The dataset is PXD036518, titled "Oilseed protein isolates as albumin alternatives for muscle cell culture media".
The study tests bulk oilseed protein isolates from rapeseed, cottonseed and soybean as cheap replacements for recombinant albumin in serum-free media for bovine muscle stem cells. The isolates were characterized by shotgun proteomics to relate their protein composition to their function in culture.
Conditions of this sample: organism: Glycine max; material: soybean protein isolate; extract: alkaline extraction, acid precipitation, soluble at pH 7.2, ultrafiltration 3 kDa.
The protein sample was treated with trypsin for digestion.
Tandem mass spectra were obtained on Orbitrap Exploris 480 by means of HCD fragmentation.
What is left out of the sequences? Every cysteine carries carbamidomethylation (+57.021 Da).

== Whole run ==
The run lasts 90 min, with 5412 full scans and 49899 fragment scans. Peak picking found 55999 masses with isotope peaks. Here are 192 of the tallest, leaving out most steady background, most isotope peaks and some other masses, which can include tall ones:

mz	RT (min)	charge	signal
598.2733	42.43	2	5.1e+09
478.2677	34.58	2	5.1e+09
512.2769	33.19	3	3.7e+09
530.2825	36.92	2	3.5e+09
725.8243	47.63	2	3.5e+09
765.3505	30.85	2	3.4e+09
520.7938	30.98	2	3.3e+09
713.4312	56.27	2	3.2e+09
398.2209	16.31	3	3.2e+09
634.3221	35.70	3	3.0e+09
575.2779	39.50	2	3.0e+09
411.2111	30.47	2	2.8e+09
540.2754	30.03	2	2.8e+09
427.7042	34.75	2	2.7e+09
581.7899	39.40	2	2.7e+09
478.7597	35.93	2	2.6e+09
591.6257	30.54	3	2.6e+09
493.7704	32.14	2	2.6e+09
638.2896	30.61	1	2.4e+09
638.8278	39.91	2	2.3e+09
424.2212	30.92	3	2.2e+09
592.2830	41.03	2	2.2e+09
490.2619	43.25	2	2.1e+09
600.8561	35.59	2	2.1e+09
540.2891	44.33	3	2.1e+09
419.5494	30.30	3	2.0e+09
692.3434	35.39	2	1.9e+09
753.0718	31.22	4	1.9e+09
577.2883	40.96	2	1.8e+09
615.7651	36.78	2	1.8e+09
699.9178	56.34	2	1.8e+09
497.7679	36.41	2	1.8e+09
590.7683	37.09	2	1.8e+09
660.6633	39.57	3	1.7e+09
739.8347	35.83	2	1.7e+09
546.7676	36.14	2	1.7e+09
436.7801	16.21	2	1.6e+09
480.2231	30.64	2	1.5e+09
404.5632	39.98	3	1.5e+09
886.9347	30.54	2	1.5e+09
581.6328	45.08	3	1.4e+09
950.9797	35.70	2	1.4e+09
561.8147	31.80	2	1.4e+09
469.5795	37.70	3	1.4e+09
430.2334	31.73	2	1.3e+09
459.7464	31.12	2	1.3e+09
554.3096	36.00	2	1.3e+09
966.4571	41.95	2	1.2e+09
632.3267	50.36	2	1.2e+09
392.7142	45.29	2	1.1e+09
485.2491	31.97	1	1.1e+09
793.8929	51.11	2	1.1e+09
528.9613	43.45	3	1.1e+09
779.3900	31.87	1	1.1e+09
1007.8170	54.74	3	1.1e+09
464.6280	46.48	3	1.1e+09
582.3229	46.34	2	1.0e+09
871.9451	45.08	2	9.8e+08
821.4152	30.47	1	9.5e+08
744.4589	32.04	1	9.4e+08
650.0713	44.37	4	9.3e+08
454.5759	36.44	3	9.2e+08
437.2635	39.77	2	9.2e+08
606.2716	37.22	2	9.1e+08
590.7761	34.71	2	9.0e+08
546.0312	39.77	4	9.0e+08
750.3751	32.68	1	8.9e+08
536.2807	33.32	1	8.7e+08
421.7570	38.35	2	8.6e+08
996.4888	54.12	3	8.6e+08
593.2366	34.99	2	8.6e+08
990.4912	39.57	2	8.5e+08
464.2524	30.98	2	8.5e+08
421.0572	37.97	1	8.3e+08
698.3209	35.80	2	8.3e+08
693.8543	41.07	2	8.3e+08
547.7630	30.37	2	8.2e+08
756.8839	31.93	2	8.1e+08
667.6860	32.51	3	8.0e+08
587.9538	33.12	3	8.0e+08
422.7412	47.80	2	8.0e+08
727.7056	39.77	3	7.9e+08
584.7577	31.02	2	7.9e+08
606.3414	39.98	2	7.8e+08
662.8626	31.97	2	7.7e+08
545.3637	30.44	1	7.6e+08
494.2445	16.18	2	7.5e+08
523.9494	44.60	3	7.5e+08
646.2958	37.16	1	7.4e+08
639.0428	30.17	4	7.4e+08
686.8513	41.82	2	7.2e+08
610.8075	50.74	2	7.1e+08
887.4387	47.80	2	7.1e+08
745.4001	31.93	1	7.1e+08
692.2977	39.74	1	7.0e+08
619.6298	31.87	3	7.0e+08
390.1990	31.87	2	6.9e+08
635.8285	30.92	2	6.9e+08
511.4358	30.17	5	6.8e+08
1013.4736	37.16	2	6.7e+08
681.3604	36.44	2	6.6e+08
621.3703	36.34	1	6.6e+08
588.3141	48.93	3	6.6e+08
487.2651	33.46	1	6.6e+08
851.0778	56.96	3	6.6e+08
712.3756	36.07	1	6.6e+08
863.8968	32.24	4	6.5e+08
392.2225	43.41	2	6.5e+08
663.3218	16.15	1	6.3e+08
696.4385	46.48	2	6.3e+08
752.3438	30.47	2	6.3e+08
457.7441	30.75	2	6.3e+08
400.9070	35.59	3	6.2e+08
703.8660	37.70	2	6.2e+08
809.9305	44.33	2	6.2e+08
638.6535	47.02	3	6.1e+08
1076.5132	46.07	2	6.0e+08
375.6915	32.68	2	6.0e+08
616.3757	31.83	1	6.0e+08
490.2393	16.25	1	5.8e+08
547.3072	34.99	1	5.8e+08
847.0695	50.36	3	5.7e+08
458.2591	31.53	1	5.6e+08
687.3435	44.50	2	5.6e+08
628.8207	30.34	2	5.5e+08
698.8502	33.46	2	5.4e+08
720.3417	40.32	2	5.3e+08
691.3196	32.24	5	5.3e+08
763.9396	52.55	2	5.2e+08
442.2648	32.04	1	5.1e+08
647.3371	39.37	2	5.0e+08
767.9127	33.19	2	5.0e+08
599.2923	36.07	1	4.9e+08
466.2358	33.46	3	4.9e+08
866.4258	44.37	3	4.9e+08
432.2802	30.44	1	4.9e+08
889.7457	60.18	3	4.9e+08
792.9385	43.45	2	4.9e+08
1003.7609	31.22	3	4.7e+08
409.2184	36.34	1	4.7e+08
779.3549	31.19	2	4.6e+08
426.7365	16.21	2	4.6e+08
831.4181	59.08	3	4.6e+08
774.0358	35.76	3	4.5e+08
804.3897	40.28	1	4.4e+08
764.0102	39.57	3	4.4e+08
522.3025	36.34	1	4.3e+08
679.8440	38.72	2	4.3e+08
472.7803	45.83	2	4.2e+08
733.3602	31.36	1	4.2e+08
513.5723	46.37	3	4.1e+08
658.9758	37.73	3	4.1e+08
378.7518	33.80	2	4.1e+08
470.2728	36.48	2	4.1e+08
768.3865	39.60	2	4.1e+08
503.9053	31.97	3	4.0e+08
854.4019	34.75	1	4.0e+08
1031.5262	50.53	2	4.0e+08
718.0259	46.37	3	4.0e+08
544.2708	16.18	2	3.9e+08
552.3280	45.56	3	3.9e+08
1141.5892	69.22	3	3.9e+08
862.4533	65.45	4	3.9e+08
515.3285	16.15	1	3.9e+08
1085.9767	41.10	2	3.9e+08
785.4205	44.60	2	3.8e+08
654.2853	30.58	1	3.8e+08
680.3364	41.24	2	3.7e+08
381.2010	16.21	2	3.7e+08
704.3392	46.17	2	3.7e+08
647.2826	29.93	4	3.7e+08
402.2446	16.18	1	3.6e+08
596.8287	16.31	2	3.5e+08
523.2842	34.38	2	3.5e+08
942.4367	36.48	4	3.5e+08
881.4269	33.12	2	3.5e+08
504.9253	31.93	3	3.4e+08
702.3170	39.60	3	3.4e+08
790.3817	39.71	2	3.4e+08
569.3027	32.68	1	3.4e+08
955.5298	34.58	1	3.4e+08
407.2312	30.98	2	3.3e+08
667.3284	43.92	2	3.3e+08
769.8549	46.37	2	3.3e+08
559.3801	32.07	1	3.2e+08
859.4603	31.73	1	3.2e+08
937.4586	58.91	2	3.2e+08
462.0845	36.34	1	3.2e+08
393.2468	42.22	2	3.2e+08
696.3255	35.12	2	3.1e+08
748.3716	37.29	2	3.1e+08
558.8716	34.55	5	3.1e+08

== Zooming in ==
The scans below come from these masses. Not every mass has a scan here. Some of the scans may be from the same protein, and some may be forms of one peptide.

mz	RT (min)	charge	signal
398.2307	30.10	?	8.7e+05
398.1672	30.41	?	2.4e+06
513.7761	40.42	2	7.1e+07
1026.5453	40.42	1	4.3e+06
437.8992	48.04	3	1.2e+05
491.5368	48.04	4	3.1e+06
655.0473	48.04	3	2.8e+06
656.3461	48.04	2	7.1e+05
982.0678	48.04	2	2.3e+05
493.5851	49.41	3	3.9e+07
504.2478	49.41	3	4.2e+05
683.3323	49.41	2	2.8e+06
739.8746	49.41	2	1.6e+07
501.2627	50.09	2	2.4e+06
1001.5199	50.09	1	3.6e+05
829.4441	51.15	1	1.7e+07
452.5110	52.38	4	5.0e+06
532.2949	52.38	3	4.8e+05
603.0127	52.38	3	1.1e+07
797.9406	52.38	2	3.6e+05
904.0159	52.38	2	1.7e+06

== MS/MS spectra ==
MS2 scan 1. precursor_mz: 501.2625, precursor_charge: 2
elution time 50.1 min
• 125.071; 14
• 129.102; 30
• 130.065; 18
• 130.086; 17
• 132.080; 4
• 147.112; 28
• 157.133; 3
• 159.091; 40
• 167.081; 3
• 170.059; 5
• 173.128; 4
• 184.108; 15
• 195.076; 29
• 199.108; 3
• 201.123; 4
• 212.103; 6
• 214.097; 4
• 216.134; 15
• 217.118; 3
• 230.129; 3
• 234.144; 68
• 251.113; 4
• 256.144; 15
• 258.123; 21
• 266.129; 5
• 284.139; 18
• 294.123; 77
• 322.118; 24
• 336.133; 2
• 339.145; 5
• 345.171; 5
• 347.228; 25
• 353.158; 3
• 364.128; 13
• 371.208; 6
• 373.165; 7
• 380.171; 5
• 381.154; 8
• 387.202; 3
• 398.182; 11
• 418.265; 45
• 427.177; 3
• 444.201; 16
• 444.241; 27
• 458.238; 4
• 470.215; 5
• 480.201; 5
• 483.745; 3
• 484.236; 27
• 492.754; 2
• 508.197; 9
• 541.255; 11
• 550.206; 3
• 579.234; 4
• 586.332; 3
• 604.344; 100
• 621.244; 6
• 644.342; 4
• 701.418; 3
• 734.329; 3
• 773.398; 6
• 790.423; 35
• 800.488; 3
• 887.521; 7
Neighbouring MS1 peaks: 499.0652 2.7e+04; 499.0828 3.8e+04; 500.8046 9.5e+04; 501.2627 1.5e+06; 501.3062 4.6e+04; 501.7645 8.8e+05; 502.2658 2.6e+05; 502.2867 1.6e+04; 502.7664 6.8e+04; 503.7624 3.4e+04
Ion assignments: y_1-H2O 129.102, y_1-NH3 130.086, y_1 147.112, imm. W 159.091, a_2 184.108, b_2-NH3 195.076, y_4-NH3++ 201.123, b_2 212.103, y_2-H2O 216.134, y_2-NH3 217.118, int(WA-CO) 230.129, y_2 234.144, int(PW-CO) 256.144, int(WA) 258.123, int(PW) 284.139, int(WW-CO) 345.171, y_3 347.228, int(WAI) 371.208, int(WW) 373.165, b_3-H2O 380.171, b_3-NH3 381.154, y_6-NH3++ 387.202, b_3 398.182, y_4 418.265, int(WWA) 444.201, y_7++ 444.241, int(WAIS) 458.238, int(PWW) 470.215, parent-NH3++ 492.754, int(PWWA) 541.255, y_5-H2O 586.332, y_5 604.344, y_6-NH3 773.398, y_6 790.423
Putative peptide: NPWWAISK, 0.99

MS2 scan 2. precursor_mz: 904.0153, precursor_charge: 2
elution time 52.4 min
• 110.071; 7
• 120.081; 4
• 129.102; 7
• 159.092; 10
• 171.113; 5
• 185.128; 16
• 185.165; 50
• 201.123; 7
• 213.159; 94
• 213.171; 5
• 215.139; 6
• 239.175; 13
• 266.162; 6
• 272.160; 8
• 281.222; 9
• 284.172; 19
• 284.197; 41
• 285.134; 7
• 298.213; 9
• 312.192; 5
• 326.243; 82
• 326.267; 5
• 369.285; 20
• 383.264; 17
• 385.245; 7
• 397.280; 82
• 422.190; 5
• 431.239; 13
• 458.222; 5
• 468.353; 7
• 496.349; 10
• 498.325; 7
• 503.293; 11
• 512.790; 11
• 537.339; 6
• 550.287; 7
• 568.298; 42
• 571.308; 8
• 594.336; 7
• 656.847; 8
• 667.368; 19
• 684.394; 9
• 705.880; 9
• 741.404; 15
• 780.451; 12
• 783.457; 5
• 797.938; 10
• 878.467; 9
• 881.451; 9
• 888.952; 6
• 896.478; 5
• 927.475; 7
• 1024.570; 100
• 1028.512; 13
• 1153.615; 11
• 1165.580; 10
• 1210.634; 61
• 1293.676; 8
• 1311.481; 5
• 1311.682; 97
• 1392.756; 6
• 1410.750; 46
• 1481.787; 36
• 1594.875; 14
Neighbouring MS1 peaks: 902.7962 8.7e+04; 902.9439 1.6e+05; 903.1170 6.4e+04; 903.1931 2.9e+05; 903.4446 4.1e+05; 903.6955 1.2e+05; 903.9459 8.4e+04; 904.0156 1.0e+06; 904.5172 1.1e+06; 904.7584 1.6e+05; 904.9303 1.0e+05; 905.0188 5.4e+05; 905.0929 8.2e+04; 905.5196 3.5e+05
Ion assignments: imm. H 110.071, imm. F 120.081, y_1-H2O 129.102, int(AV) 171.113, int(LA) 185.128, a_2 185.165, int(VT) 201.123, b_2 213.159, y_2-H2O 266.162, int(AVT) 272.160, y_2 284.172, int(VLA) 284.197, int(HF) 285.134, b_3 326.243, a_4 369.285, int(VLAV) 383.264, int(LAVT) 385.245, b_4 397.280, int(HFH) 422.190, y_3 431.239, a_5 468.353, b_5 496.349, y_8++ 512.790, y_4-H2O 550.287, y_4 568.298, int(PFLVH) 594.336, y_5 667.368, y_12++ 705.880, y_13++ 741.404, y_6 780.451, b_8 783.457, y_14++ 797.938, y_8 1024.570, y_9 1153.615, y_10 1210.634, y_11-H2O 1293.676, y_11 1311.682, y_12 1410.750, y_13 1481.787, y_14 1594.875
Putative peptide: LVLAVTGEPFLVHFHK, 0.99

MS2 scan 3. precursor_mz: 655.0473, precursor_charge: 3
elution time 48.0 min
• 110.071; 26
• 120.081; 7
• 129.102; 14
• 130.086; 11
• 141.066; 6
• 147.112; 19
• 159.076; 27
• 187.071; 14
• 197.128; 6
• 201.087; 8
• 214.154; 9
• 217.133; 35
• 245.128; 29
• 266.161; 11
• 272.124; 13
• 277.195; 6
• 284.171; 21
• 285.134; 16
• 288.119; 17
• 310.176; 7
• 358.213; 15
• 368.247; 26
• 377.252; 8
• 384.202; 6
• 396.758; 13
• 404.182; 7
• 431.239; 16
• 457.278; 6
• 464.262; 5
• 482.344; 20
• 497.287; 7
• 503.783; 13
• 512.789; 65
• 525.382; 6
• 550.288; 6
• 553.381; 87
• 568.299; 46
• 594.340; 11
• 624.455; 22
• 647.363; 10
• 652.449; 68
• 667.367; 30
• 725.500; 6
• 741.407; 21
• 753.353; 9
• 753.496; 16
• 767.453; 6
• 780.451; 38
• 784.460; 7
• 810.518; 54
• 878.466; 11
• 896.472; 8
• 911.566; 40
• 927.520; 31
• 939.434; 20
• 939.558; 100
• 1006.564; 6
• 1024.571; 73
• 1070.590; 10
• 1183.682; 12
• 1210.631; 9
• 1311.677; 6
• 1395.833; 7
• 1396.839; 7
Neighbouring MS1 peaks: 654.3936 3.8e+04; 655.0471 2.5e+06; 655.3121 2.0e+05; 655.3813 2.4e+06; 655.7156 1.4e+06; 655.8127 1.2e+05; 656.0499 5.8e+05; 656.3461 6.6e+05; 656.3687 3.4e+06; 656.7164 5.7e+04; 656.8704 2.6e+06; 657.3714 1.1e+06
Against scan 2, the neutral mass is about 156.10 Da heavier. Shared peaks include scan 2's y_3, y_4, y_5, y_6, y_8, y_8++, y_10 and y_11. Moved by the same mass: that scan's b_3 to 482.344 (b_4 here), b_4 to 553.381 (b_5 here), b_5 to 652.449 (b_6 here), b_8 to 939.558 (b_9 here).
Ion assignments: imm. H 110.071, imm. F 120.081, y_1-H2O 129.102, y_1-NH3 130.086, int(TG-H2O) 141.066, y_1 147.112, int(TG) 159.076, int(GE) 187.071, int(PF-CO) 217.133, int(PF) 245.128, y_2-H2O 266.161, b_5++ 277.195, y_2 284.171, int(HF) 285.134, int(TGE) 288.119, int(PFL) 358.213, b_7-H2O++ 368.247, b_7++ 377.252, int(VHF) 384.202, b_8-H2O++ 396.758, y_3 431.239, int(PFLV) 457.278, y_7++ 464.262, b_4 482.344, int(FLVH) 497.287, y_8++ 512.789, a_5 525.382, y_4-H2O 550.288, b_5 553.381, y_4 568.299, int(PFLVH) 594.340, a_6 624.455, b_6 652.449, y_5 667.367, a_7 725.500, int(PFLVHF) 741.407, b_7 753.496, y_6 780.451, b_8 810.518, a_9 911.566, y_7 927.520, b_9 939.558, y_8 1024.571, b_11 1183.682, y_10 1210.631, y_11 1311.677, b_13 1395.833, b_13 isotope 1396.839
Putative peptide: RLVLAVTGEPFLVHFHK, 0.99

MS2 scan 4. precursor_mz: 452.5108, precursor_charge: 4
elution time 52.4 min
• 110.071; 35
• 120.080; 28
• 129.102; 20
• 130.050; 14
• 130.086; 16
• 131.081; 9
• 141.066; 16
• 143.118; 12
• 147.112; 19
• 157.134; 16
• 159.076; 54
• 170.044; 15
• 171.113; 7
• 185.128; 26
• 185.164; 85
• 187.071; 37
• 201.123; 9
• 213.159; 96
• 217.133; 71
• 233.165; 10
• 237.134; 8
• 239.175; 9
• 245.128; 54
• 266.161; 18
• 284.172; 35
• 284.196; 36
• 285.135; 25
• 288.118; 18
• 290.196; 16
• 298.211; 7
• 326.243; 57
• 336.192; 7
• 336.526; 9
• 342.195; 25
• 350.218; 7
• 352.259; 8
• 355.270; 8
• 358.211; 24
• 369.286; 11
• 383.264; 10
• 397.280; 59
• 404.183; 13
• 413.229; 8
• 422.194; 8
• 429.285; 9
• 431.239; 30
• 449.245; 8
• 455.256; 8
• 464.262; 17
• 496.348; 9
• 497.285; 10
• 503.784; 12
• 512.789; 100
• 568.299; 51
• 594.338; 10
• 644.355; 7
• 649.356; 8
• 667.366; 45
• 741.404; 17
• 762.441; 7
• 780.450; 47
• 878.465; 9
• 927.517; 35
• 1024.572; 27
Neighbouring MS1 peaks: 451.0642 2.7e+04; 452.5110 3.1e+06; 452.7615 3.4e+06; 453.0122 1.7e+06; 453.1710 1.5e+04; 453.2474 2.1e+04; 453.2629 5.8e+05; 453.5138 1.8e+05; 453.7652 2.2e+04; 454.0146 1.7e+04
The same neutral mass as scan 2, in a different charge state and at about the same time. The peaks in common include scan 2's y_2, y_3, y_4, y_5, y_6, y_8, y_8++ and y_13++.
Ion assignments: imm. H 110.071, imm. F 120.080, y_1-H2O 129.102, y_1-NH3 130.086, int(TG-CO) 131.081, int(TG-H2O) 141.066, int(AV-CO) 143.118, y_1 147.112, int(LA-CO) 157.134, int(TG) 159.076, int(AV) 171.113, int(LA) 185.128, a_2 185.164, int(GE) 187.071, int(VT) 201.123, b_2 213.159, int(PF-CO) 217.133, int(VH) 237.134, int(PF) 245.128, y_2-H2O 266.161, y_2 284.172, int(VLA) 284.196, int(HF) 285.135, int(TGE) 288.118, b_3 326.243, y_8+++ 342.195, int(LVH) 350.218, int(PFL) 358.211, a_4 369.286, int(VLAV) 383.264, b_4 397.280, y_3-H2O 413.229, int(HFH) 422.194, y_3 431.239, y_7++ 464.262, b_5 496.348, int(FLVH) 497.285, y_8++ 512.789, y_4 568.299, int(PFLVH) 594.338, y_5 667.366, y_13++ 741.404, y_6 780.450, y_7 927.517, y_8 1024.572
Putative peptide: LVLAVTGEPFLVHFHK, 0.99

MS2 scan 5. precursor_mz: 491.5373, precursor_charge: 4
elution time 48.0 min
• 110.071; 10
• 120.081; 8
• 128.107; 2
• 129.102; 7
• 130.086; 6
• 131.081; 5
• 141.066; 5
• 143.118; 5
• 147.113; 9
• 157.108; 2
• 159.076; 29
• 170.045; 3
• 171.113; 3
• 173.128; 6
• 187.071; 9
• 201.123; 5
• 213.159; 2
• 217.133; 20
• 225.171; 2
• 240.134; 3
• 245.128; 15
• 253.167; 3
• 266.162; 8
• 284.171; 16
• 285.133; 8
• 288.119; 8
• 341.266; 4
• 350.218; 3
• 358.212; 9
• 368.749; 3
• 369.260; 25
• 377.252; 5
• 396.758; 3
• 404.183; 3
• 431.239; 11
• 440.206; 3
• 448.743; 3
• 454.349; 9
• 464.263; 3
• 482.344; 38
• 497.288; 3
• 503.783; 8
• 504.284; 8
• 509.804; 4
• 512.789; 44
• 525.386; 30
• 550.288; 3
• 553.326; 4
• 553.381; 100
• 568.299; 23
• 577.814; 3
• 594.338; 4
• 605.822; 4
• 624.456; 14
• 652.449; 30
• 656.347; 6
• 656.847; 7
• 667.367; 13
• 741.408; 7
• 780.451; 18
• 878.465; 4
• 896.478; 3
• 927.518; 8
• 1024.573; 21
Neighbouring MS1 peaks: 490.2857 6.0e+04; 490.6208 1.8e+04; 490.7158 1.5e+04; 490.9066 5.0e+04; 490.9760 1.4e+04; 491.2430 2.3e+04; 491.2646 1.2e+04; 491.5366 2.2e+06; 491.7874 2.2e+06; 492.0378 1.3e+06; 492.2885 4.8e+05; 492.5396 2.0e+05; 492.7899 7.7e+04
Same neutral mass as scan 3, at another charge and at about the same time. Recurring here: scan 3's y_3, y_4, y_5, y_6, y_7, y_7++, y_8 and y_8++.
Ion assignments: imm. H 110.071, imm. F 120.081, y_1-H2O 129.102, y_1-NH3 130.086, int(TG-CO) 131.081, int(TG-H2O) 141.066, int(AV-CO) 143.118, y_1 147.113, int(TG) 159.076, int(AV) 171.113, int(VT-CO) 173.128, int(GE) 187.071, int(VT) 201.123, int(LV) 213.159, int(PF-CO) 217.133, int(PF) 245.128, b_2-NH3 253.167, y_2-H2O 266.162, y_2 284.171, int(HF) 285.133, int(TGE) 288.119, a_3 341.266, int(LVH) 350.218, int(PFL) 358.212, b_3 369.260, b_7++ 377.252, b_8-H2O++ 396.758, y_3 431.239, a_4 454.349, y_7++ 464.263, b_4 482.344, int(FLVH) 497.288, b_10-H2O++ 509.804, y_8++ 512.789, a_5 525.386, y_4-H2O 550.288, b_5 553.381, y_4 568.299, int(PFLVH) 594.338, y_10++ 605.822, a_6 624.456, b_6 652.449, y_11++ 656.347, y_11++ isotope 656.847, y_5 667.367, int(PFLVHF) 741.408, y_6 780.451, y_7 927.518, y_8 1024.573
Putative peptide: RLVLAVTGEPFLVHFHK, 0.99

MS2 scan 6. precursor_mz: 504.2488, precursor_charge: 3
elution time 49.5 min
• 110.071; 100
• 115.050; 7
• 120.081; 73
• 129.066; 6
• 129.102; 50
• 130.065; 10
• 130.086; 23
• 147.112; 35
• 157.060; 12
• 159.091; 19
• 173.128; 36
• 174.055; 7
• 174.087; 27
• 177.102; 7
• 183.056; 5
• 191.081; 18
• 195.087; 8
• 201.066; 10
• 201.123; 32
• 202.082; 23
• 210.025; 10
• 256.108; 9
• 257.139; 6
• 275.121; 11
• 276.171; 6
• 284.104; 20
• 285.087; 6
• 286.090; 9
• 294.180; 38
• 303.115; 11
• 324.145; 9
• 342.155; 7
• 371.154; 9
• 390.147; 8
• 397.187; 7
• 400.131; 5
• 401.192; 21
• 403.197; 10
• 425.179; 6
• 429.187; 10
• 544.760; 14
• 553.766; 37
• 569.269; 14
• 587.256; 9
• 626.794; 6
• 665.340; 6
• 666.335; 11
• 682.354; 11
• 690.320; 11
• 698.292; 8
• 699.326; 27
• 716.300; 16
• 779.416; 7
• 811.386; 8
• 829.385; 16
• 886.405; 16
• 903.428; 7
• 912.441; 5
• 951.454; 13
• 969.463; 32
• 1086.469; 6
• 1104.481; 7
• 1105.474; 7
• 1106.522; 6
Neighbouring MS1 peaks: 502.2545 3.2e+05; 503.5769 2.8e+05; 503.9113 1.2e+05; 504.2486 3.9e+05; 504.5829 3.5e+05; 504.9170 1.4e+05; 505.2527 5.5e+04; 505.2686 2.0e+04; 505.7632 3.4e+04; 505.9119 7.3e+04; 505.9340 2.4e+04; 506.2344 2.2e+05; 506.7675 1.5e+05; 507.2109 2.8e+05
Ion assignments: imm. H 110.071, imm. F 120.081, y_1-H2O 129.102, y_1-NH3 130.086, y_1 147.112, imm. W 159.091, a_2 173.128, int(HG) 195.087, b_2 201.123, y_2-H2O 276.171, y_2 294.180, int(GFH) 342.155, int(HGTE) 425.179, int(SGFH) 429.187, y_9-H2O++ 544.760, y_9++ 553.766, y_4 569.269, y_5 682.354, y_12-H2O++ 690.320, y_12++ 699.326, b_8 829.385, y_7 912.441, y_8-H2O 951.454, y_8 969.463, y_9 1106.522
Putative peptide: LSGFHGTELGW[+31.9898]FK, 0.90

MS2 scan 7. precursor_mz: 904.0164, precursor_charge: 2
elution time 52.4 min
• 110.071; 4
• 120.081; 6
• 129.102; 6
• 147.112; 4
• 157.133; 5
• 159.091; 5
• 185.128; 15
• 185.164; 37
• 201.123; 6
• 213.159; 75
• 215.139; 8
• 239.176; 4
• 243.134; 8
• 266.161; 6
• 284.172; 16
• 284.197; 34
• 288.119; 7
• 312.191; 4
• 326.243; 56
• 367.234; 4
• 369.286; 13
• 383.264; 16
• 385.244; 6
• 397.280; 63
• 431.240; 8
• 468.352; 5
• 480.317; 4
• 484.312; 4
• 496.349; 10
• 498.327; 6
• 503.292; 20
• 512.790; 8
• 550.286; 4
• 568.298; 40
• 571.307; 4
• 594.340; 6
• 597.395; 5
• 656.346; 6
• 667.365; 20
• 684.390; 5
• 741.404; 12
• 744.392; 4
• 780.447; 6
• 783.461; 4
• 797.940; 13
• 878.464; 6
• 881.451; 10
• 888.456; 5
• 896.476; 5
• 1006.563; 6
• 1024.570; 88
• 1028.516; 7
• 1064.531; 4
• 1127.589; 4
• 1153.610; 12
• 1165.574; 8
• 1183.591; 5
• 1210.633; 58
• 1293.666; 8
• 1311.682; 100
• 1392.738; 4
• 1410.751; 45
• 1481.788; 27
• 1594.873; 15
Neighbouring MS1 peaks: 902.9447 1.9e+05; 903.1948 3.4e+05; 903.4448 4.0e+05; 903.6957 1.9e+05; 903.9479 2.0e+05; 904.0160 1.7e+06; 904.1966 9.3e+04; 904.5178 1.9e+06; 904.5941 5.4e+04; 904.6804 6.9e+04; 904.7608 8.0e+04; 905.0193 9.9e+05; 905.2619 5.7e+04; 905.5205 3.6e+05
Same precursor as scan 2 and at about the same time. Recurring here: scan 2's y_9, y_10, y_11, y_12, y_13, y_13++, y_14 and y_14++.
Ion assignments: imm. H 110.071, imm. F 120.081, y_1-H2O 129.102, y_1 147.112, int(LA-CO) 157.133, int(LA) 185.128, a_2 185.164, int(VT) 201.123, b_2 213.159, y_2-H2O 266.161, y_2 284.172, int(VLA) 284.197, int(TGE) 288.119, b_3 326.243, a_4 369.286, int(VLAV) 383.264, int(LAVT) 385.244, b_4 397.280, y_3 431.240, a_5 468.352, b_5 496.349, y_8++ 512.790, y_4-H2O 550.286, y_4 568.298, int(PFLVH) 594.340, b_6 597.395, y_11++ 656.346, y_5 667.365, y_13++ 741.404, y_6 780.447, b_8 783.461, y_14++ 797.940, y_8 1024.570, y_9 1153.610, y_10 1210.633, y_11-H2O 1293.666, y_11 1311.682, y_12-H2O 1392.738, y_12 1410.751, y_13 1481.788, y_14 1594.873
Putative peptide: LVLAVTGEPFLVHFHK, 0.99

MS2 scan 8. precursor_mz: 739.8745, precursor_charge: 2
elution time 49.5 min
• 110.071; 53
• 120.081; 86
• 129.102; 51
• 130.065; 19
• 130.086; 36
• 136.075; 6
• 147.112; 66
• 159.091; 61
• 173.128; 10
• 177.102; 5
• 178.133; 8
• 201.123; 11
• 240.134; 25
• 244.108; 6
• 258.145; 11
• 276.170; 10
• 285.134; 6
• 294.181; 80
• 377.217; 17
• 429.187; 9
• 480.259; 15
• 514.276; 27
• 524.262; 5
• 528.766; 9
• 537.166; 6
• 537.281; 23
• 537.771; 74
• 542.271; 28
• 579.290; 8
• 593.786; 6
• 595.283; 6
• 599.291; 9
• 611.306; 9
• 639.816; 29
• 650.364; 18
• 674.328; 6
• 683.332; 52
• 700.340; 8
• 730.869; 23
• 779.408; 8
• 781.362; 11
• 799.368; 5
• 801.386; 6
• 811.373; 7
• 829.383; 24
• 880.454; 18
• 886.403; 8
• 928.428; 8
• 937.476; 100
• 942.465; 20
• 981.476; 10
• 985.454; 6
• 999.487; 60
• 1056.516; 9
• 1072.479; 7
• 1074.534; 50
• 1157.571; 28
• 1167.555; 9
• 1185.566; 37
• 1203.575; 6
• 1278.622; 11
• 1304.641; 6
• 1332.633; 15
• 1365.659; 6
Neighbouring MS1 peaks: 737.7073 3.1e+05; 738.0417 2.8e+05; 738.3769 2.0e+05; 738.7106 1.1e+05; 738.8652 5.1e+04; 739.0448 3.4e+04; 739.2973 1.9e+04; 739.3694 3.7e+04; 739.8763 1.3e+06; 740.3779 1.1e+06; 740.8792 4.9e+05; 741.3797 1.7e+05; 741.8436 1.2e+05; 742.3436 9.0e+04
Against scan 6, the neutral mass is about 31.99 Da lighter. The peaks in common include scan 6's b_2, b_8, y_1 and y_2. Shifted by that mass: scan 6's y_4 to 537.281, y_5 to 650.364, y_7 to 880.454, y_8 to 937.476, y_9 to 1074.534.
Ion assignments: imm. H 110.071, imm. F 120.081, y_1-H2O 129.102, y_1-NH3 130.086, y_1 147.112, imm. W 159.091, a_2 173.128, b_2 201.123, b_3-H2O 240.134, int(GW) 244.108, b_3 258.145, y_2-H2O 276.170, int(FH) 285.134, y_2 294.181, int(SGFH) 429.187, y_3 480.259, a_5 514.276, b_5-H2O 524.262, y_9-H2O++ 528.766, y_4 537.281, y_9++ 537.771, b_5 542.271, b_6 599.291, y_10++ 611.306, y_11++ 639.816, y_5 650.364, y_12-H2O++ 674.328, y_12++ 683.332, b_7 700.340, parent-H2O++ 730.869, y_6 779.408, a_8 801.386, b_8-H2O 811.373, b_8 829.383, y_7 880.454, y_8 937.476, b_9 942.465, b_10-H2O 981.476, b_10 999.487, y_9-H2O 1056.516, y_9 1074.534, a_11 1157.571, b_11-H2O 1167.555, b_11 1185.566, y_11 1278.622, a_12 1304.641, b_12 1332.633, y_12 1365.659
Putative peptide: LSGFHGTELGWFK, 0.99

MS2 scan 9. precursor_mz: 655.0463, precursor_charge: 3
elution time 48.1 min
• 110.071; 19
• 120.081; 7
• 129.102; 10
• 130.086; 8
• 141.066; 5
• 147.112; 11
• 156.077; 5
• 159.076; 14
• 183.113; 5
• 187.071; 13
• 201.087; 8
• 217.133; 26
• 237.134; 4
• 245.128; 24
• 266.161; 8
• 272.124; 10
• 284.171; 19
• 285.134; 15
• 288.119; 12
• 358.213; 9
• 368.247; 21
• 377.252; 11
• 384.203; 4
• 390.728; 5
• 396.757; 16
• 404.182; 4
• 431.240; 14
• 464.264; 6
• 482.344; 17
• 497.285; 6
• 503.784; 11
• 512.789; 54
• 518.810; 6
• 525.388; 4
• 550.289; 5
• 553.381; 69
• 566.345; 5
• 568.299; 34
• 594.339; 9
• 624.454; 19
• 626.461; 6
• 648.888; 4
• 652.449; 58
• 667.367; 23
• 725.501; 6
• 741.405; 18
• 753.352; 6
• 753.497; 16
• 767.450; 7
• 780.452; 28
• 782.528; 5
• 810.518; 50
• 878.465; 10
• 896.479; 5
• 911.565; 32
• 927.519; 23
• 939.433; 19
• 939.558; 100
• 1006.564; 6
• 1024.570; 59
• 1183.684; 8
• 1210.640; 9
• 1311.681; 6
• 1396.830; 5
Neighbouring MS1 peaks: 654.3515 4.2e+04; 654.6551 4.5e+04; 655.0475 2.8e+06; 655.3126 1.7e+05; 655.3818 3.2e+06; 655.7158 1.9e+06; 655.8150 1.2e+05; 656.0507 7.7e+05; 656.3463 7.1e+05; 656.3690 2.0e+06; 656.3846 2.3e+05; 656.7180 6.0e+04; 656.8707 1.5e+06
The same precursor as scan 3 and at about the same time. Shared peaks include scan 3's y_5, y_6, y_7, y_7++, y_8, y_8++, y_10 and y_11.
Ion assignments: imm. H 110.071, imm. F 120.081, y_1-H2O 129.102, y_1-NH3 130.086, int(TG-H2O) 141.066, y_1 147.112, int(TG) 159.076, int(GE) 187.071, int(PF-CO) 217.133, int(VH) 237.134, int(PF) 245.128, y_2-H2O 266.161, y_2 284.171, int(HF) 285.134, int(TGE) 288.119, int(PFL) 358.213, b_7-H2O++ 368.247, b_7++ 377.252, int(VHF) 384.203, y_6++ 390.728, b_8-H2O++ 396.757, y_3 431.240, y_7++ 464.264, b_4 482.344, int(FLVH) 497.285, y_8++ 512.789, b_10++ 518.810, a_5 525.388, y_4-H2O 550.289, b_5 553.381, y_4 568.299, int(PFLVH) 594.339, a_6 624.454, b_12++ 648.888, b_6 652.449, y_5 667.367, a_7 725.501, y_13++ 741.405, b_7 753.497, y_6 780.452, a_8 782.528, b_8 810.518, a_9 911.565, y_7 927.519, b_9 939.558, y_8 1024.570, b_11 1183.684, y_10 1210.640, y_11 1311.681
Putative peptide: RLVLAVTGEPFLVHFHK, 0.99

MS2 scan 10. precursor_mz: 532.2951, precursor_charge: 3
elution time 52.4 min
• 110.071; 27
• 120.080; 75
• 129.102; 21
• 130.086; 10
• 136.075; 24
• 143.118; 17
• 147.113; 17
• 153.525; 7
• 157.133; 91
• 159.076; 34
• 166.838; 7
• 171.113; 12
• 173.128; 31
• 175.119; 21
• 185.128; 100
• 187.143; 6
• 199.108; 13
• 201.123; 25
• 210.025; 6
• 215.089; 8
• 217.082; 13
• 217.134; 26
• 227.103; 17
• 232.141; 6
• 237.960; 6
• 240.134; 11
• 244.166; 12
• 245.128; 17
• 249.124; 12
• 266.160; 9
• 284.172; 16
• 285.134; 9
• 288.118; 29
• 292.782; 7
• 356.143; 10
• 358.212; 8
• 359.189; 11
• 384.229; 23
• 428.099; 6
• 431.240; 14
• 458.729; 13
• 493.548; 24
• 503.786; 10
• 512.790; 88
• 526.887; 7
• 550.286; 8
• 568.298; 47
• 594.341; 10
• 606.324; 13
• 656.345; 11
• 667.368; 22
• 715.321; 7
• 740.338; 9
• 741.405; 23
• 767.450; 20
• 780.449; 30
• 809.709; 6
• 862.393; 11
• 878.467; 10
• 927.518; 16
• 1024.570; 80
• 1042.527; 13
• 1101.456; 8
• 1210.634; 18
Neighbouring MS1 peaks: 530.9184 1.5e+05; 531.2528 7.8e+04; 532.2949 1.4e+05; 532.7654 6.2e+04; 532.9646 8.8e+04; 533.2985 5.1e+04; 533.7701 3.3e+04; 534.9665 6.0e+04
Compared with scan 4, this peptide measures about 212.15 Da lighter. The two peak together, so the shorter may have broken off the longer in the ion source. The peaks in common include scan 4's y_2, y_3, y_4, y_5, y_6, y_7, y_8 and y_8++. Moved by the same mass: that scan's b_4 to 185.128 (b_2 here).
Ion assignments: imm. H 110.071, imm. F 120.080, y_1-H2O 129.102, y_1-NH3 130.086, int(AV-CO) 143.118, y_1 147.113, a_2 157.133, int(TG) 159.076, int(AV) 171.113, int(VT-CO) 173.128, b_2 185.128, int(EP-CO) 199.108, int(VT) 201.123, int(PF-CO) 217.134, int(EP) 227.103, int(PF) 245.128, y_2-H2O 266.160, y_2 284.172, int(HF) 285.134, int(TGE) 288.118, int(PFL) 358.212, y_3 431.240, y_8++ 512.790, y_4-H2O 550.286, y_4 568.298, int(PFLVH) 594.341, y_5 667.368, int(PFLVHF) 741.405, y_6 780.449, y_7 927.518, y_8 1024.570, y_10 1210.634
Putative peptide: LAVTGEPFLVHFHK, 0.99

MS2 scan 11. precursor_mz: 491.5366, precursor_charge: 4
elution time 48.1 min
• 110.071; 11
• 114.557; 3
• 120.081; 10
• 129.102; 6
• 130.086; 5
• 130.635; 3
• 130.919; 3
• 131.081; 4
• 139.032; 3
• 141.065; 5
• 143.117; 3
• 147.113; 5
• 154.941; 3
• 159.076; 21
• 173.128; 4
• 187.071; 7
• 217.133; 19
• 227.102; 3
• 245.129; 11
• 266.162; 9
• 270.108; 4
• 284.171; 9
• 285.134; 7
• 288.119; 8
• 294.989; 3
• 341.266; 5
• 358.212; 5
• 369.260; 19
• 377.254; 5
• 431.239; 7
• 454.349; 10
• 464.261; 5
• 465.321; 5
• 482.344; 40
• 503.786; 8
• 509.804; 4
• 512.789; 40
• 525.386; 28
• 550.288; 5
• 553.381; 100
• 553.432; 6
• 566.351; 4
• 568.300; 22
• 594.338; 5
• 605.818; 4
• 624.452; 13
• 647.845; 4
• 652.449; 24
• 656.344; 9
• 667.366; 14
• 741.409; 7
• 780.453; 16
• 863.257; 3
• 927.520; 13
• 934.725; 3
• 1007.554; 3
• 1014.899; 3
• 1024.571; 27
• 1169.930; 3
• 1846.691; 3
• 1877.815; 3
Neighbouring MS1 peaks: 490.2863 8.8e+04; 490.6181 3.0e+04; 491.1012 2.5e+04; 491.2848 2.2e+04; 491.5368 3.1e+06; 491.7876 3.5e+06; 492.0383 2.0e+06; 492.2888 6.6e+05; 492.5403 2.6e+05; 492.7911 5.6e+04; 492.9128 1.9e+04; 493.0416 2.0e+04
Same neutral mass as scan 9, at another charge and at about the same time. The peaks in common include scan 9's y_3, y_4, y_5, y_6, y_7, y_7++, y_8 and y_8++.
Ion assignments: imm. H 110.071, imm. F 120.081, y_1-H2O 129.102, y_1-NH3 130.086, int(TG-CO) 131.081, int(TG-H2O) 141.065, y_1 147.113, int(TG) 159.076, int(GE) 187.071, int(PF-CO) 217.133, int(EP) 227.102, int(PF) 245.129, y_2-H2O 266.162, int(TGE-H2O) 270.108, y_2 284.171, int(HF) 285.134, int(TGE) 288.119, a_3 341.266, int(PFL) 358.212, b_3 369.260, b_7++ 377.254, y_3 431.239, a_4 454.349, y_7++ 464.261, b_4-NH3 465.321, b_4 482.344, b_10-H2O++ 509.804, y_8++ 512.789, a_5 525.386, y_4-H2O 550.288, b_5 553.381, y_4 568.300, int(PFLVH) 594.338, y_10++ 605.818, a_6 624.452, b_6 652.449, y_11++ 656.344, y_5 667.366, int(PFLVHF) 741.409, y_6 780.453, y_7 927.520, y_8 1024.571
Putative peptide: RLVLAVTGEPFLVHFHK, 0.99

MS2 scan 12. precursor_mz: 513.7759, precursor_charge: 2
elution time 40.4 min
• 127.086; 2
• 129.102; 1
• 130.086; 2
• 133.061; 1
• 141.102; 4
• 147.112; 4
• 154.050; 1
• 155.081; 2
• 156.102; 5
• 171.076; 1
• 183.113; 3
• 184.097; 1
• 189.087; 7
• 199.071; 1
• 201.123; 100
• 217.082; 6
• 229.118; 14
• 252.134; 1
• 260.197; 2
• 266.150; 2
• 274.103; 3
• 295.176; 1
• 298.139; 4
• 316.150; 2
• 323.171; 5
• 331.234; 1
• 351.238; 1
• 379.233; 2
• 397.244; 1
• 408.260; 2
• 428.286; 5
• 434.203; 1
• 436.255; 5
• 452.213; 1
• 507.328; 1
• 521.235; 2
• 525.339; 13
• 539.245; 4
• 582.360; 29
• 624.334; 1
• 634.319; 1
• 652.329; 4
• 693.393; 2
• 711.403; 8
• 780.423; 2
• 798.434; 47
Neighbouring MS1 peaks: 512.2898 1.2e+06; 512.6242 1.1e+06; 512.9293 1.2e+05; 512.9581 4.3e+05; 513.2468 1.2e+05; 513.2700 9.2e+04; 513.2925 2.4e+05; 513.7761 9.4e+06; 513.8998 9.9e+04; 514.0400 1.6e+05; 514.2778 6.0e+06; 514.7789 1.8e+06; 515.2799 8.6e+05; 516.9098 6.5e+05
Ion assignments: int(GP-CO) 127.086, y_1-H2O 129.102, y_1-NH3 130.086, y_1 147.112, int(GP) 155.081, int(SE-CO) 189.087, int(SE-H2O) 199.071, a_2 201.123, int(SE) 217.082, b_2 229.118, int(GPP) 252.134, y_2 260.197, int(PPA) 266.150, int(SEG) 274.103, b_3-H2O 298.139, b_3 316.150, int(GPPA) 323.171, y_3 331.234, int(PPAI) 379.233, y_4 428.286, y_5 525.339, y_6 582.360, y_7-H2O 693.393, y_7 711.403, y_8-H2O 780.423, y_8 798.434
Putative peptide: DISEGPPAIK, 0.99

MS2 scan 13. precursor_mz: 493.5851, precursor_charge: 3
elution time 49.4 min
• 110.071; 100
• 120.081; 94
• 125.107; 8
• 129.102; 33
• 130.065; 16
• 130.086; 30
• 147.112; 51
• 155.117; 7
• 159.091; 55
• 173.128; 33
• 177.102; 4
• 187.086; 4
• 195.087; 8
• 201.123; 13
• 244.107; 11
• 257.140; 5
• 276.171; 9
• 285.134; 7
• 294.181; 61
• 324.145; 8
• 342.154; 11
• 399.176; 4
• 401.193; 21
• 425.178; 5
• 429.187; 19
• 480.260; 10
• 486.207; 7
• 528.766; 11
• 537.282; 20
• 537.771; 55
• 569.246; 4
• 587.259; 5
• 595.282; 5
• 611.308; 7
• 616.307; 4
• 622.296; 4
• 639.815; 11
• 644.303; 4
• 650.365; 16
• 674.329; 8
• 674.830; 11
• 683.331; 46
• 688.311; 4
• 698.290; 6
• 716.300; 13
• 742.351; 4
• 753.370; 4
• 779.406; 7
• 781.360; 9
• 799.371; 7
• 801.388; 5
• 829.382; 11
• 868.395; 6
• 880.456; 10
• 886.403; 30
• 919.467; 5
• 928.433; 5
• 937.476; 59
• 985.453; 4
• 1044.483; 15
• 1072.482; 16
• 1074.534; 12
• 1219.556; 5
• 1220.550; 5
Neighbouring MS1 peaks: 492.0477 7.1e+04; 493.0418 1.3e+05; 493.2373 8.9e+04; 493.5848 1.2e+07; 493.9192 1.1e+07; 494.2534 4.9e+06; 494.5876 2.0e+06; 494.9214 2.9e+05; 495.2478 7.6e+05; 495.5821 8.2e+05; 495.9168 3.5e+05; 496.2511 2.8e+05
The same neutral mass as scan 8, in a different charge state and at about the same time. Shared peaks include that scan's y_6, y_7, y_8, y_9, y_9++, y_10++, y_11++ and y_12++.
Ion assignments: imm. H 110.071, imm. F 120.081, y_1-H2O 129.102, y_1-NH3 130.086, y_1 147.112, imm. W 159.091, a_2 173.128, int(HG) 195.087, b_2 201.123, int(GW) 244.107, int(FH-CO) 257.140, y_2-H2O 276.171, int(FH) 285.134, y_2 294.181, int(GFH) 342.154, int(GFHG) 399.176, int(HGTE) 425.178, int(SGFH) 429.187, y_3 480.260, y_9-H2O++ 528.766, y_4 537.282, y_9++ 537.771, y_10++ 611.308, y_11++ 639.815, y_5 650.365, y_12-H2O++ 674.329, y_12-H2O++ isotope 674.830, y_12++ 683.331, y_6 779.406, a_8 801.388, b_8 829.382, y_7 880.456, y_8-H2O 919.467, y_8 937.476, y_9 1074.534
Putative peptide: LSGFHGTELGWFK, 0.99

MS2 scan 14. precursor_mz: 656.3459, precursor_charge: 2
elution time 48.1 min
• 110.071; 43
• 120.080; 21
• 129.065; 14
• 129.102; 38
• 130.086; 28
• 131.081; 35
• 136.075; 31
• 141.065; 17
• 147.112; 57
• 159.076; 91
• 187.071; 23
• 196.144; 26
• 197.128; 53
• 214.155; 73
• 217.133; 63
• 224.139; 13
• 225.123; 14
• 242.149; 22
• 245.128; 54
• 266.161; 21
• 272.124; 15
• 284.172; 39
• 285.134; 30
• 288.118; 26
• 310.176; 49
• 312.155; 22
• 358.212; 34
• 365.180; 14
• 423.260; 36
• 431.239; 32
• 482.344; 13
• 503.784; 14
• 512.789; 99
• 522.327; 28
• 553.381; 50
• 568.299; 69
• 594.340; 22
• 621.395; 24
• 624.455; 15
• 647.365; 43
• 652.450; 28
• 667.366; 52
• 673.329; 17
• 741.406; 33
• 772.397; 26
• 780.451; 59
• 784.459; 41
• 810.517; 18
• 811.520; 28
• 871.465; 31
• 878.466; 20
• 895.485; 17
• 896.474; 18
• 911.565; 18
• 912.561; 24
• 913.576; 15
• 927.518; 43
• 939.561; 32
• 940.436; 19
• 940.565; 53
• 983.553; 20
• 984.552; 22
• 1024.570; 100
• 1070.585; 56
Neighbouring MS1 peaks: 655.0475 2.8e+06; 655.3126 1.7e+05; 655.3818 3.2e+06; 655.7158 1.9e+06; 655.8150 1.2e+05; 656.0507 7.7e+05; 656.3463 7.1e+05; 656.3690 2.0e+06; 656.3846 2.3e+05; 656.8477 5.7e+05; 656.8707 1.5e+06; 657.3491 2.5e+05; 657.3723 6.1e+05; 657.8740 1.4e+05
Relative to scan 10, the neutral mass is about 283.19 Da lighter. Recurring here: scan 10's y_2, y_3, y_4, y_5, y_6, y_7, y_8 and y_8++.
Ion assignments: imm. H 110.071, imm. F 120.080, y_1-H2O 129.102, y_1-NH3 130.086, a_2 131.081, b_2-H2O 141.065, y_1 147.112, b_2 159.076, y_2-H2O 266.161, y_2 284.172, b_3 288.118, int(PFL) 358.212, y_3 431.239, y_8++ 512.789, y_4 568.299, int(PFLVH) 594.340, y_5 667.366, int(PFLVHF) 741.406, y_6 780.451, y_7 927.518, y_8 1024.570
Putative peptide: TGEPFLVHFHK, 0.99

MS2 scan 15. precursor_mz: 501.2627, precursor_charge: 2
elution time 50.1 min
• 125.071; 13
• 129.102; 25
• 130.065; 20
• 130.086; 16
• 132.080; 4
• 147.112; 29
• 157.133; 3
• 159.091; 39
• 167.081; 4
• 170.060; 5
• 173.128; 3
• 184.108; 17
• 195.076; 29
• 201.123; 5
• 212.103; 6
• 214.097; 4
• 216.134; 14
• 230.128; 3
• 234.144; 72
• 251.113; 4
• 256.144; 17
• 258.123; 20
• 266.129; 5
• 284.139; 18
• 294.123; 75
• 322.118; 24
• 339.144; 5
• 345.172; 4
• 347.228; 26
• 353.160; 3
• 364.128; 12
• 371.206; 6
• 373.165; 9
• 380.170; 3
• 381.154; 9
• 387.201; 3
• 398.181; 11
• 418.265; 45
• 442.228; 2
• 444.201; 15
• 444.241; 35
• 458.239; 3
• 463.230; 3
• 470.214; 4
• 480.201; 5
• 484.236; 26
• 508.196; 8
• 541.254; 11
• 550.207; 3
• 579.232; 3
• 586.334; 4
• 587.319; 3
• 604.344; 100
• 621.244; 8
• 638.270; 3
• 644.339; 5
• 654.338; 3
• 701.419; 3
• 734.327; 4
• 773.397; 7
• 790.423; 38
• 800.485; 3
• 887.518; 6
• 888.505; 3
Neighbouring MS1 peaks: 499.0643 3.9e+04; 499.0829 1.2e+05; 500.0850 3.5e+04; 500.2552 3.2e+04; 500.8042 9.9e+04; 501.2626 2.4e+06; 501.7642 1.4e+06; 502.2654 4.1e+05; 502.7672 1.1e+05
The same precursor as scan 1 and at about the same time. Shared peaks include scan 1's b_3, y_1, y_2, y_3, y_4, y_5, y_6 and y_7++.
Ion assignments: y_1-H2O 129.102, y_1-NH3 130.086, y_1 147.112, imm. W 159.091, a_2 184.108, b_2-NH3 195.076, y_4-NH3++ 201.123, b_2 212.103, y_2-H2O 216.134, int(WA-CO) 230.128, y_2 234.144, int(PW-CO) 256.144, int(WA) 258.123, int(PW) 284.139, int(WW-CO) 345.172, y_3 347.228, int(WAI) 371.206, int(WW) 373.165, b_3-H2O 380.170, b_3-NH3 381.154, y_6-NH3++ 387.201, b_3 398.181, y_4 418.265, int(WWA) 444.201, y_7++ 444.241, int(WAIS) 458.239, int(PWW) 470.214, int(PWWA) 541.254, y_5-H2O 586.334, y_5-NH3 587.319, y_5 604.344, b_5-NH3 638.270, int(PWWAI) 654.338, y_6-NH3 773.397, y_6 790.423
Putative peptide: NPWWAISK, 0.99

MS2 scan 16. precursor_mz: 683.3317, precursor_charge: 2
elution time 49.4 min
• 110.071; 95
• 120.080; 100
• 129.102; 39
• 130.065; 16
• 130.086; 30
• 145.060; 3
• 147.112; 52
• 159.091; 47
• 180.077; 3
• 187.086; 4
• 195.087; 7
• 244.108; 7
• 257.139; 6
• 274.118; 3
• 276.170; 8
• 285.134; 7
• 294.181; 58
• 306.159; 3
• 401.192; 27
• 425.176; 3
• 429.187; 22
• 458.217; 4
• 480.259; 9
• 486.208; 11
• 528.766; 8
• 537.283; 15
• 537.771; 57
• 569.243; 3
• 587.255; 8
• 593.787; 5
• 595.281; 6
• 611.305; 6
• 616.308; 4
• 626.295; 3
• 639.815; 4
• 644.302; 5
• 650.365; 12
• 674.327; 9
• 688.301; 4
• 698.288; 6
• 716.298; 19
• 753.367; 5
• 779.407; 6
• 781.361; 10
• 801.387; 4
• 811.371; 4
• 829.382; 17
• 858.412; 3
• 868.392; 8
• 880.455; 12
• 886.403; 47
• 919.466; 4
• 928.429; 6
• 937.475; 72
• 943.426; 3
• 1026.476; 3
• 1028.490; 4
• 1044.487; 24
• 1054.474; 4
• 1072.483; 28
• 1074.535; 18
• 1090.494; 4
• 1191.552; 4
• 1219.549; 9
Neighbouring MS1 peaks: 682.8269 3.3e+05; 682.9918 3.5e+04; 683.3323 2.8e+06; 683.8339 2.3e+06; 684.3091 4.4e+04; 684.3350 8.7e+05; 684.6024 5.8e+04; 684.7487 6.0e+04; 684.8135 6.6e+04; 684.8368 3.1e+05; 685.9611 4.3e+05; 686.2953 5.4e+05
Relative to scan 13, the neutral mass is about 113.08 Da lighter. The two peak together, so the shorter may have broken off the longer in the ion source. Recurring here: that scan's y_5, y_6, y_7, y_8, y_9, y_9++, y_10++ and y_11++. Moved by the same mass: scan 13's b_8 to 716.298 (b_7 here).
Ion assignments: imm. H 110.071, imm. F 120.080, y_1-H2O 129.102, y_1-NH3 130.086, b_2 145.060, y_1 147.112, imm. W 159.091, int(HG) 195.087, int(GW) 244.108, int(FH-CO) 257.139, b_3-H2O 274.118, y_2-H2O 276.170, int(FH) 285.134, y_2 294.181, a_4 401.192, int(HGTE) 425.176, b_4 429.187, a_5 458.217, y_3 480.259, b_5 486.208, y_9-H2O++ 528.766, y_4 537.283, y_9++ 537.771, b_6-H2O 569.243, b_6 587.255, y_10++ 611.305, y_11++ 639.815, y_5 650.365, parent-H2O++ 674.327, a_7 688.301, b_7-H2O 698.288, b_7 716.298, y_6 779.407, a_8 801.387, b_8-H2O 811.371, b_8 829.382, a_9 858.412, b_9-H2O 868.392, y_7 880.455, b_9 886.403, y_8-H2O 919.466, y_8 937.475, a_10 1044.487, b_10-H2O 1054.474, b_10 1072.483, y_9 1074.535, a_11 1191.552, b_11 1219.549
Putative peptide: SGFHGTELGWFK, 0.99

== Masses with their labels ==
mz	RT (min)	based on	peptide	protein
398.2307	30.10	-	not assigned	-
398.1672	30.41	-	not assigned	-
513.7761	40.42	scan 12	DISEGPPAIK	Uncharacterized protein (I1KYW3)
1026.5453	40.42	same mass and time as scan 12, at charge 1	DISEGPPAIK	Uncharacterized protein (I1KYW3)
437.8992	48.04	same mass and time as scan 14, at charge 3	TGEPFLVHFHK	Uncharacterized protein (I1KYW3)
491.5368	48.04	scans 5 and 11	RLVLAVTGEPFLVHFHK	Uncharacterized protein (I1KYW3)
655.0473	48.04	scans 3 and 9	RLVLAVTGEPFLVHFHK	Uncharacterized protein (I1KYW3)
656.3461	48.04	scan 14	TGEPFLVHFHK	Uncharacterized protein (I1KYW3)
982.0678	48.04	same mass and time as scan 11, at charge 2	RLVLAVTGEPFLVHFHK	Uncharacterized protein (I1KYW3)
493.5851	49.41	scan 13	LSGFHGTELGWFK	Uncharacterized protein (I1KYW3)
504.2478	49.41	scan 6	LSGFHGTELGW[+31.9898]FK	Uncharacterized protein (I1KYW3)
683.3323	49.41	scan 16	SGFHGTELGWFK	Uncharacterized protein (I1KYW3)
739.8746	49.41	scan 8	LSGFHGTELGWFK	Uncharacterized protein (I1KYW3)
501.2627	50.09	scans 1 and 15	NPWWAISK	Uncharacterized protein (I1KYW3)
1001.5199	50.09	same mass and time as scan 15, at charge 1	NPWWAISK	Uncharacterized protein (I1KYW3)
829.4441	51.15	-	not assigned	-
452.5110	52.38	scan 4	LVLAVTGEPFLVHFHK	Uncharacterized protein (I1KYW3)
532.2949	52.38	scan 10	LAVTGEPFLVHFHK	Uncharacterized protein (I1KYW3)
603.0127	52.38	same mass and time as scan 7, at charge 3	LVLAVTGEPFLVHFHK	Uncharacterized protein (I1KYW3)
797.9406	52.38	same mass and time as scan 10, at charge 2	LAVTGEPFLVHFHK	Uncharacterized protein (I1KYW3)
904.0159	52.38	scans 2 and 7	LVLAVTGEPFLVHFHK	Uncharacterized protein (I1KYW3)

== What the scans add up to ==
- Scans 1, 2, 3, 4, 5, 6, 7, 8, 9, 10, 11, 12, 13, 14, 15 and 16: 8 peptides of Uncharacterized protein (LOC100798239, I1KYW3). These scans cover residues 112-142 and 181-197 of its 203 residues.